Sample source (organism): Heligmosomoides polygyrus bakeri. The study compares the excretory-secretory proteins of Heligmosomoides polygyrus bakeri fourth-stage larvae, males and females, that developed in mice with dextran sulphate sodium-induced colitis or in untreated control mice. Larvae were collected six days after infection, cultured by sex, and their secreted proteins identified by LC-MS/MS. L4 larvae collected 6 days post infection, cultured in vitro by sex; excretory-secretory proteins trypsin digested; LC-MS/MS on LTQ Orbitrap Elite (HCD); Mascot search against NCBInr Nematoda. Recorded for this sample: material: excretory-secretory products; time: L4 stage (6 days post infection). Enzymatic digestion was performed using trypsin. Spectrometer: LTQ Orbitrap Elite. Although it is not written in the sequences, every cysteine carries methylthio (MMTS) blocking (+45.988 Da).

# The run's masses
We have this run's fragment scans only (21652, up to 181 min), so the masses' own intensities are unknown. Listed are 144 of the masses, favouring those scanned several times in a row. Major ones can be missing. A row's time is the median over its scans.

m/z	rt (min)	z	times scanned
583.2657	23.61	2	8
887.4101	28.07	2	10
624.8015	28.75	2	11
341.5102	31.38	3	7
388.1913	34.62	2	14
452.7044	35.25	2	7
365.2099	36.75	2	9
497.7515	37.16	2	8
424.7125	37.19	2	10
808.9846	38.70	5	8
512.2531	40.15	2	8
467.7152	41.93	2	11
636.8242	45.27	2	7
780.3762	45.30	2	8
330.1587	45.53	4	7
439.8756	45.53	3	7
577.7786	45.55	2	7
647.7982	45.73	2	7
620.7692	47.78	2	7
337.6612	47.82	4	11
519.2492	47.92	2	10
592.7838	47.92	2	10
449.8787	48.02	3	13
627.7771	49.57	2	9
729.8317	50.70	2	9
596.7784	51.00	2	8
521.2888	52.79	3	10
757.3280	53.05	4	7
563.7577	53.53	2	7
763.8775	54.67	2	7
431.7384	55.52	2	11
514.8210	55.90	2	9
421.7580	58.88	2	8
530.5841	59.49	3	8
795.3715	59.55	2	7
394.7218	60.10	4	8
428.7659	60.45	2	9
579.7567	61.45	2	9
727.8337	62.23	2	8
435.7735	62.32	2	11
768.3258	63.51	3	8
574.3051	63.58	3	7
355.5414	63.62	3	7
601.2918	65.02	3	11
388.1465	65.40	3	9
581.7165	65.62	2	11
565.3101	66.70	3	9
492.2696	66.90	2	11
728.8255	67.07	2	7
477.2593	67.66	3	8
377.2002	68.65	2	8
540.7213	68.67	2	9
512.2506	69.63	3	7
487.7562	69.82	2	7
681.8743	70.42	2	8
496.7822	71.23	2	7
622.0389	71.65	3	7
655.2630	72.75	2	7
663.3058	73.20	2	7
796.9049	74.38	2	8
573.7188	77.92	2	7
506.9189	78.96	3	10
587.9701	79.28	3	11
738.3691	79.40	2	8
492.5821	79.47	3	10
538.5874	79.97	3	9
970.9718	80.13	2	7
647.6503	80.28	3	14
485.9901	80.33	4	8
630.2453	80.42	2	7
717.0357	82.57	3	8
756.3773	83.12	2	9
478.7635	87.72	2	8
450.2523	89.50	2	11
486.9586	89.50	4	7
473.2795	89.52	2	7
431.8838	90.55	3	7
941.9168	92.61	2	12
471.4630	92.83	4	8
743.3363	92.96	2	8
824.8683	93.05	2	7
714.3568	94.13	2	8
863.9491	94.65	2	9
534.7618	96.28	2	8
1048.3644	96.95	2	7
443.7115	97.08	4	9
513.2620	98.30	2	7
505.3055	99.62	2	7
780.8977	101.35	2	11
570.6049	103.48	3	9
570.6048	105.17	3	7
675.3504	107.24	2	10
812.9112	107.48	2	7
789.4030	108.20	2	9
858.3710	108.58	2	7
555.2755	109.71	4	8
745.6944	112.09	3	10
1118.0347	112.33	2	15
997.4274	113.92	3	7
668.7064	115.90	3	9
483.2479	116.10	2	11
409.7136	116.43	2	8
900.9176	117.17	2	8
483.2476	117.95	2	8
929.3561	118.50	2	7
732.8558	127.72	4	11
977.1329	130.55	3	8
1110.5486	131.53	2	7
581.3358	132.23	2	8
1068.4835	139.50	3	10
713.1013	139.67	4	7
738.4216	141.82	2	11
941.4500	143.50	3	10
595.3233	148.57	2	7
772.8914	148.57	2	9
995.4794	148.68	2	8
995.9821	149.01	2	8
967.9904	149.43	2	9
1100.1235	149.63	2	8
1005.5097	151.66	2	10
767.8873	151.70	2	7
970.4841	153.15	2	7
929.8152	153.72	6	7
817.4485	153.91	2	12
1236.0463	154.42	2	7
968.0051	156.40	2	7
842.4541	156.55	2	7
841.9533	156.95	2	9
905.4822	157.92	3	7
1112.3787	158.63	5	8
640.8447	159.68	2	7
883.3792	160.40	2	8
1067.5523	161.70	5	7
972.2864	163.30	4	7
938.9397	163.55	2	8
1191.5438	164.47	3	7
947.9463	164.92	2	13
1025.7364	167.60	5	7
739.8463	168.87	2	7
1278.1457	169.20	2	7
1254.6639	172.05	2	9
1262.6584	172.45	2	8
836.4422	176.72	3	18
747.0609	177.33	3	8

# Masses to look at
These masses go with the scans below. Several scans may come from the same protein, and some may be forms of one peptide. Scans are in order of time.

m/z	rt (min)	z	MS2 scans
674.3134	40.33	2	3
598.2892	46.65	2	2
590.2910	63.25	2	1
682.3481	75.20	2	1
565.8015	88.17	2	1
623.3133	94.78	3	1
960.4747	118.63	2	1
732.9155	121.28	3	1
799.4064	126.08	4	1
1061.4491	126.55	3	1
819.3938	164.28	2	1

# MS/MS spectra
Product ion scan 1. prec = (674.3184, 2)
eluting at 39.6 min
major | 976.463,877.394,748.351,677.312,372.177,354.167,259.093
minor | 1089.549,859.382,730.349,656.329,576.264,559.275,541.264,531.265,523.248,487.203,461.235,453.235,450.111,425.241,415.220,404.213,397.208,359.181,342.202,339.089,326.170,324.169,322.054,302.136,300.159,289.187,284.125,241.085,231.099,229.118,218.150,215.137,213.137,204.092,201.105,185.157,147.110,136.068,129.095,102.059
Rank 1: EEIVEATN(+0.98)GDAAK - 0.99
Protein: HnRNP-R, Q splicing factor family (HPBE_LOCUS20558, A0A183GE35)
Fragment matches: 218.150 = y2, 289.187 = y3, 404.213 = y4, 461.235 = y5, 576.264 = y6, 677.312 = y7, 748.351 = y8, 877.394 = y9, 976.463 = y10, 1089.549 = y11, 259.093 = b2, 372.177 = b3, 859.382 = y9-H2O, 241.085 = b2-H2O, 354.167 = b3-H2O, 453.235 = b4-H2O, 231.099 = a2, 229.118 = internal VE, 284.125 = internal EAT-H2O, 300.159 = internal VEA, 302.136 = internal EAT, 342.202 = internal EIV

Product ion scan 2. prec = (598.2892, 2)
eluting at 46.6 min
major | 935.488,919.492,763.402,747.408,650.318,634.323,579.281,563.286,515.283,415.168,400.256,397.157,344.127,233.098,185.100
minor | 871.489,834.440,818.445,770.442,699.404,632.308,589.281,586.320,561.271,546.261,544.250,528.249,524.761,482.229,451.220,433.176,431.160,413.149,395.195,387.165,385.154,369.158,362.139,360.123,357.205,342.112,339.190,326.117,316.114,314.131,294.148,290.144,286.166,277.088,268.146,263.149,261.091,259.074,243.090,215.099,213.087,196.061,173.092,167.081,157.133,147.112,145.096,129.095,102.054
Rank 1: EMTALAPSTM(+15.99)K - 0.99
Protein: a variant or close relative of Actin (HPBE_LOCUS20066, A0A183GCY5)
Fragment matches: 147.112 = y1, 294.148 = y2, 395.195 = y3, 482.229 = y4, 579.281 = y5, 290.144 = y5++, 650.318 = y6, 763.402 = y7, 834.440 = y8, 935.488 = y9, 261.091 = b2, 362.139 = b3, 433.176 = b4, 546.261 = b5, 515.283 = y5-CH4SO, 561.271 = y5-H2O, 586.320 = y6-CH4SO, 632.308 = y6-H2O, 699.404 = y7-CH4SO, 770.442 = y8-CH4SO, 871.489 = y9-CH4SO, 524.761 = y10-H2O++, 344.127 = b3-H2O, 415.168 = b4-H2O, 528.249 = b5-H2O, 102.054 = a1, 233.098 = a2, 589.281 = precursor-H2O++, 145.096 = internal TA-CO, 173.092 = internal TA

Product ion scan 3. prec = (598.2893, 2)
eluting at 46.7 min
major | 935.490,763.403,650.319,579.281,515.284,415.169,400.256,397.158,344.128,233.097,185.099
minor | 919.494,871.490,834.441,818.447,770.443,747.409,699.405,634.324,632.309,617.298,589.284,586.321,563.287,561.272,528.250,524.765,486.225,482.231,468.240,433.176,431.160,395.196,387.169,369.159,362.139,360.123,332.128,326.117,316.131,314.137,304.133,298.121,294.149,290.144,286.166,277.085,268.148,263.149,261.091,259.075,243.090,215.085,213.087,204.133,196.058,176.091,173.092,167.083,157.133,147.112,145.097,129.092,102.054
The same precursor as scan 2 and at about the same time. The peaks in common include that scan's y3, y4, y5, y5++, y6, y7, y8 and y9.
Rank 1: EMTALAPSTM(+15.99)K - 0.99
Protein: a variant or close relative of Actin (HPBE_LOCUS20066, A0A183GCY5)
Fragment matches: 147.112 = y1, 294.149 = y2, 395.196 = y3, 482.231 = y4, 579.281 = y5, 290.144 = y5++, 650.319 = y6, 763.403 = y7, 834.441 = y8, 935.490 = y9, 261.091 = b2, 362.139 = b3, 433.176 = b4, 617.298 = b6, 515.284 = y5-CH4SO, 561.272 = y5-H2O, 586.321 = y6-CH4SO, 632.309 = y6-H2O, 699.405 = y7-CH4SO, 770.443 = y8-CH4SO, 871.490 = y9-CH4SO, 524.765 = y10-H2O++, 344.128 = b3-H2O, 415.169 = b4-H2O, 528.250 = b5-H2O, 102.054 = a1, 233.097 = a2, 589.284 = precursor-H2O++, 145.097 = internal TA-CO, 173.092 = internal TA, 304.133 = internal MTA

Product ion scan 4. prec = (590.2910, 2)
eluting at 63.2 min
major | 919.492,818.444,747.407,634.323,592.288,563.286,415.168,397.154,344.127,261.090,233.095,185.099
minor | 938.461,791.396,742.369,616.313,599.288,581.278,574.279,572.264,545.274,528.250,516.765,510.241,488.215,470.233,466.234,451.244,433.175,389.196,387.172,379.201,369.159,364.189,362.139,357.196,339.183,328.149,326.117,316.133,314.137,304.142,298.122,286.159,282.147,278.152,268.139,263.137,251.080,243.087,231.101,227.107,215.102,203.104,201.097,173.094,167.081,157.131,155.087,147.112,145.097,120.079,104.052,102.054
Relative to scan 2, the neutral mass is about 16.00 Da lighter. Recurring here: scan 2's b2, b3, b4 and y1. Moved by the same mass, divided by the ion's charge: scan 2's y2 to 278.152, y3 to 379.201, y4 to 466.234, y5 to 563.286, y5++ to 282.147.
Rank 1: EMTALAPSTMK - 0.99
Protein: a variant or close relative of Actin (HPBE_LOCUS20066, A0A183GCY5)
Fragment matches: 147.112 = y1, 278.152 = y2, 379.201 = y3, 466.234 = y4, 563.286 = y5, 282.147 = y5++, 634.323 = y6, 747.407 = y7, 818.444 = y8, 919.492 = y9, 261.090 = b2, 362.139 = b3, 433.175 = b4, 545.274 = y5-H2O, 616.313 = y6-H2O, 451.244 = y9-H2O++, 516.765 = y10-H2O++, 344.127 = b3-H2O, 415.168 = b4-H2O, 528.250 = b5-H2O, 599.288 = b6-H2O, 102.054 = a1, 233.095 = a2, 145.097 = internal TA-CO, 173.094 = internal TA, 104.052 = immonium M

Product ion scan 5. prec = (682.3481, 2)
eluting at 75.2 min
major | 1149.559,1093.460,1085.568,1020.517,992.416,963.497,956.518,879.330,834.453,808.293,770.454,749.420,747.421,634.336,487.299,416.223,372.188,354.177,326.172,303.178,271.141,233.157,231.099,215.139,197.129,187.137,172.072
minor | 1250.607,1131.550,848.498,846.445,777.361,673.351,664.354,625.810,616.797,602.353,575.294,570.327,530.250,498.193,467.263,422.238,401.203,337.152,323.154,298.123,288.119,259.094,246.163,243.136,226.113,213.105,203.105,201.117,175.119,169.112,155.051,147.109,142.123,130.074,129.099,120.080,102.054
Rank 1: LTEGESLM(+15.99)ALGAR - 0.99
Protein: Rab proteins geranylgeranyltransferase component A (HPBE_LOCUS4509, A0A3P7XTD1)
Fragment matches: 175.119 = y1, 303.178 = y3, 487.299 = y5, 634.336 = y6, 747.421 = y7, 834.453 = y8, 963.497 = y9, 1020.517 = y10, 1149.559 = y11, 1250.607 = y12, 625.810 = y12++, 215.139 = b2, 401.203 = b4, 530.250 = b5, 770.454 = y8-CH4SO, 956.518 = y10-CH4SO, 1131.550 = y11-H2O, 616.797 = y12-H2O++, 197.129 = b2-H2O, 326.172 = b3-H2O, 673.351 = precursor-H2O++, 288.119 = internal TEG, 102.054 = immonium E
Likely also present: GNVTIAECDPNGK, charge 2, m/z 682.30; its peaks: 172.072 = b2, 271.141 = b3, 372.188 = b4, 808.293 = y7, 879.330 = y8, 992.416 = y9, 1093.460 = y10

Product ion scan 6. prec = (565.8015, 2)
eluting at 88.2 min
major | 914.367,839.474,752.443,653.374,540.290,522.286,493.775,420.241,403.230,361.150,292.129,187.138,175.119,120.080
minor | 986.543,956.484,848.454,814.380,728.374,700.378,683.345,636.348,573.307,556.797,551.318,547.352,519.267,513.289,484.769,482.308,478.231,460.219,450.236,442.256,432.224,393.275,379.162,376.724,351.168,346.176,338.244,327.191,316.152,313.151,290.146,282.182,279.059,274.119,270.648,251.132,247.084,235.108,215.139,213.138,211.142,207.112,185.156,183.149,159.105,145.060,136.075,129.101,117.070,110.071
Rank 1: SGFSVLHLDR - 0.99
Protein: Rab proteins geranylgeranyltransferase component A (HPBE_LOCUS4509, A0A3P7XTD1)
Fragment matches: 175.119 = y1, 290.146 = y2, 403.230 = y3, 540.290 = y4, 653.374 = y5, 327.191 = y5++, 752.443 = y6, 376.724 = y6++, 839.474 = y7, 420.241 = y7++, 986.543 = y8, 493.775 = y8++, 522.286 = y9++, 145.060 = b2, 292.129 = b3, 379.162 = b4, 478.231 = b5, 728.374 = b7, 956.484 = b9, 636.348 = y5-NH3, 484.769 = y8-H2O++, 274.119 = b3-H2O, 361.150 = b4-H2O, 460.219 = b5-H2O, 573.307 = b6-H2O, 351.168 = a4, 450.236 = a5, 700.378 = a7, 556.797 = precursor-H2O++, 207.112 = internal FS-CO, 235.108 = internal FS, 110.071 = immonium H, 120.080 = immonium F

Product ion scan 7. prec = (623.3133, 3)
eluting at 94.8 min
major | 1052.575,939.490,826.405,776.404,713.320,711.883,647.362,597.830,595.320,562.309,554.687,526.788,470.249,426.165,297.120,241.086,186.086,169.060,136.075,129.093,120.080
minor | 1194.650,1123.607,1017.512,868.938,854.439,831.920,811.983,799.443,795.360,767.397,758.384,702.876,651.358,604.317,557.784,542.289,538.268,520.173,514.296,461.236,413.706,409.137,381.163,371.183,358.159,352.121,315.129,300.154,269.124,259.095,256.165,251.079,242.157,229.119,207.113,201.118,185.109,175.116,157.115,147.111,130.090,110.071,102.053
Rank 1: EGQEEVAAILLDHNAEK via the M+2 peak - 0.99
Protein: ANK_REP_REGION domain-containing protein (HPBE_LOCUS4179, A0A183FD92)
Fragment matches: 147.111 = y1, 461.236 = y4, 713.320 = y6, 826.405 = y7, 413.706 = y7++, 939.490 = y8, 470.249 = y8++, 1052.575 = y9, 526.788 = y9++, 1123.607 = y10, 562.309 = y10++, 1194.650 = y11, 597.830 = y11++, 647.362 = y12++, 711.883 = y13++, 776.404 = y14++, 868.938 = y16++, 315.129 = b3, 702.876 = y13-H2O++, 767.397 = y14-H2O++, 831.920 = y15-NH3++, 169.060 = b2-H2O, 297.120 = b3-H2O, 426.165 = b4-H2O, 186.086 = internal GQ, 229.119 = internal EV, 256.165 = internal AAI, 259.095 = internal EE, 300.154 = internal EVA, 358.159 = internal EEV, 110.071 = immonium H

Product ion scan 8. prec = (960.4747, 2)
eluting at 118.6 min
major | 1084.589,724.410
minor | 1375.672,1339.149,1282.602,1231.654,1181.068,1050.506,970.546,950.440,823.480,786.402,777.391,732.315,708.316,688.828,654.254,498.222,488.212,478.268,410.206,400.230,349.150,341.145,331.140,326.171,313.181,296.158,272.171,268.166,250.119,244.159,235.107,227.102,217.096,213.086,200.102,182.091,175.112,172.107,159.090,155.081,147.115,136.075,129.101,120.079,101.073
Rank 1: FSNPENFNFVPNLQPR - 0.99
Protein: Apple domain-containing protein (A0A8L8K005)
Fragment matches: 272.171 = y2, 400.230 = y3, 724.410 = y6, 823.480 = y7, 970.546 = y8, 1084.589 = y9, 1231.654 = y10, 786.402 = y13++, 235.107 = b2, 349.150 = b3, 777.391 = y13-H2O++, 217.096 = b2-H2O, 331.140 = b3-H2O, 227.102 = internal PE, 341.145 = internal NPE, 488.212 = internal PENF, 120.079 = immonium F

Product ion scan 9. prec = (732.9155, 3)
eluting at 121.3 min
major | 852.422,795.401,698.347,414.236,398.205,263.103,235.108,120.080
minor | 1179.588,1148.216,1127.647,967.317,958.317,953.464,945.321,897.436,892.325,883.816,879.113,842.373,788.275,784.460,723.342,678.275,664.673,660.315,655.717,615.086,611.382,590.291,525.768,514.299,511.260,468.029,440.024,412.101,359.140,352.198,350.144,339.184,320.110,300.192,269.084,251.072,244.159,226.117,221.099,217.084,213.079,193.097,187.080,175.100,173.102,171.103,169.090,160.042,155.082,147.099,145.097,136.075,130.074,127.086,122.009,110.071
Rank 1: unknown

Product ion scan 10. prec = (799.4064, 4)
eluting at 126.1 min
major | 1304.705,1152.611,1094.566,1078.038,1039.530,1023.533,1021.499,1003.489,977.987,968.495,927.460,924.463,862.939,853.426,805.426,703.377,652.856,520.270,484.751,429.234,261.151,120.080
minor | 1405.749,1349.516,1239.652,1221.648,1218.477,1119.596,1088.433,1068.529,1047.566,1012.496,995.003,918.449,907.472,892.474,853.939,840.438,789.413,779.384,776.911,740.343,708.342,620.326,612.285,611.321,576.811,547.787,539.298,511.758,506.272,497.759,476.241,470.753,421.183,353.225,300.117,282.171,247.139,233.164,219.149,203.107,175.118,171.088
Rank 1: FLLSHGANQALSTEDGFTPLAVALQQGHDR via the M+1 peak - 0.99
Protein: ANK_REP_REGION domain-containing protein (HPBE_LOCUS4179, A0A183FD92)
Fragment matches: 175.118 = y1, 612.285 = y5, 740.343 = y6, 853.426 = y7, 924.463 = y8, 1023.533 = y9, 1094.566 = y10, 547.787 = y10++, 1304.705 = y12, 652.856 = y12++, 1405.749 = y13, 703.377 = y13++, 776.911 = y14++, 805.426 = y15++, 862.939 = y16++, 927.460 = y17++, 977.987 = y18++, 1021.499 = y19++, 1078.038 = y20++, 840.438 = b8, 968.495 = b9, 484.751 = b9++, 1039.530 = b10, 520.270 = b10++, 1152.611 = b11, 576.811 = b11++, 1239.652 = b12, 620.326 = b12++, 853.939 = y16-H2O++, 918.449 = y17-H2O++, 1012.496 = y19-H2O++, 476.241 = b9-NH3++, 511.758 = b10-NH3++, 611.321 = b12-H2O++, 233.164 = a2, 120.080 = immonium F

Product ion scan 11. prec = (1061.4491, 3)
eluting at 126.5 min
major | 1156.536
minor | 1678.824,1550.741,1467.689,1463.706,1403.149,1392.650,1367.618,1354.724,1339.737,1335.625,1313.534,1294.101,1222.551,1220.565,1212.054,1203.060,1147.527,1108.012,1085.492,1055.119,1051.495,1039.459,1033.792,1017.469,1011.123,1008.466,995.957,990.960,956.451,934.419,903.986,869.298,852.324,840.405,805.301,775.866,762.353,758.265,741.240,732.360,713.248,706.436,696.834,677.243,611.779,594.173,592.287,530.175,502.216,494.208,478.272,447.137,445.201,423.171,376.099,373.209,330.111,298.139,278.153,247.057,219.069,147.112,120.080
Rank 1: CPEAM(+15.99)FQPSFLGMESAGIHENSYNSIMK via the M+2 peak - 0.90
Protein: a variant or close relative of Actin (HPBE_LOCUS20066, A0A183GCY5)
Fragment matches: 147.112 = y1, 278.153 = y2, 478.272 = y4, 956.451 = y8, 1085.492 = y9, 1222.551 = y10, 611.779 = y10++, 1335.625 = y11, 1392.650 = y12, 696.834 = y12++, 1463.706 = y13, 775.866 = y14++, 934.419 = y17++, 990.960 = y18++, 1108.012 = y20++, 1156.536 = y21++, 1220.565 = y22++, 1294.101 = y23++, 1367.618 = y24++, 1403.149 = y25++, 1011.123 = y27+++, 247.057 = b2, 376.099 = b3, 447.137 = b4, 594.173 = b5, 741.240 = b6, 869.298 = b7, 1313.534 = b11, 1147.527 = y21-H2O++, 1212.054 = y22-NH3++, 530.175 = b5-CH4SO, 677.243 = b6-CH4SO, 805.301 = b7-CH4SO, 713.248 = a6, 1039.459 = precursor-CH4SO+++, 1055.119 = precursor-NH3+++, 298.139 = internal PEA, 423.171 = internal M(+15.99)FQ, 494.208 = internal AM(+15.99)FQ, 120.080 = immonium F

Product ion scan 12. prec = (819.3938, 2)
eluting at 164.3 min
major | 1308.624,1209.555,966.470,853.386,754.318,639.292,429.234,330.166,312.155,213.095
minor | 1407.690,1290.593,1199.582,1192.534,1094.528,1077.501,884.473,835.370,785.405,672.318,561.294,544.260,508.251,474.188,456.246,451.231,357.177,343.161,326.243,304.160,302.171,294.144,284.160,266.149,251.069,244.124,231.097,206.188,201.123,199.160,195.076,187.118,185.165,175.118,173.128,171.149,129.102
Rank 1: (+42.01)-STVVDQLVDMGFER - 0.99
Protein: UBX domain-containing protein (HPBE_LOCUS5587, A0A183FG48)
Fragment matches: 175.118 = y1, 304.160 = y2, 451.231 = y3, 508.251 = y4, 639.292 = y5, 754.318 = y6, 853.386 = y7, 966.470 = y8, 1094.528 = y9, 1209.555 = y10, 1308.624 = y11, 1407.690 = y12, 231.097 = b2, 330.166 = b3, 429.234 = b4, 544.260 = b5, 672.318 = b6, 785.405 = b7, 884.473 = b8, 835.370 = y7-H2O, 1077.501 = y9-NH3, 1192.534 = y10-NH3, 312.155 = b3-H2O, 302.171 = a3, 173.128 = internal TV-CO, 201.123 = internal TV, 343.161 = internal VDQ, 357.177 = internal DQL, 456.246 = internal VDQL

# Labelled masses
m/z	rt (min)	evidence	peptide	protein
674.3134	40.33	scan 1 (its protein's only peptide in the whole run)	EEIVEATN(+0.98)GDAAK	HnRNP-R, Q splicing factor family (A0A183GE35) (rests on one peptide)
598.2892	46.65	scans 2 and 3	EMTALAPSTM(+15.99)K	a variant or close relative of Actin (A0A183GCY5)
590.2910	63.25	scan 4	EMTALAPSTMK	a variant or close relative of Actin (A0A183GCY5)
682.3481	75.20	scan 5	LTEGESLM(+15.99)ALGAR	Rab proteins geranylgeranyltransferase component A (A0A3P7XTD1)
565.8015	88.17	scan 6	SGFSVLHLDR	Rab proteins geranylgeranyltransferase component A (A0A3P7XTD1)
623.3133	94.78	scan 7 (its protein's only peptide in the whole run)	EGQEEVAAILLDHNAEK via the M+2 peak	ANK_REP_REGION domain-containing protein (A0A183FD92) (rests on one peptide)
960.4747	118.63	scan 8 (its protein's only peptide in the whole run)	FSNPENFNFVPNLQPR	Apple domain-containing protein (A0A8L8K005) (rests on one peptide)
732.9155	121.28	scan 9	unknown	-
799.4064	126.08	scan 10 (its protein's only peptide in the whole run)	FLLSHGANQALSTEDGFTPLAVALQQGHDR via the M+1 peak	ANK_REP_REGION domain-containing protein (A0A183FD92) (rests on one peptide)
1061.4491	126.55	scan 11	CPEAM(+15.99)FQPSFLGMESAGIHENSYNSIMK via the M+2 peak	a variant or close relative of Actin (A0A183GCY5)
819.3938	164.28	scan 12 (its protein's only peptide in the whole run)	(+42.01)-STVVDQLVDMGFER	UBX domain-containing protein (A0A183FG48) (rests on one peptide)

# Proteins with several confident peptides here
- Scans 2, 3, 4 and 11: 2 peptides of Actin (HPBE_LOCUS20066, A0A183GCY5) or of its close relatives.
- Scans 5 and 6: 2 peptides of Rab proteins geranylgeranyltransferase component A (HPBE_LOCUS4509, A0A3P7XTD1). These scans cover residues 30-39 and 79-91 of its 451 residues.
- Scans 7 and 10: 2 peptides of ANK_REP_REGION domain-containing protein (HPBE_LOCUS4179, A0A183FD92). These scans cover residues 143-172 and 501-517 of its 942 residues.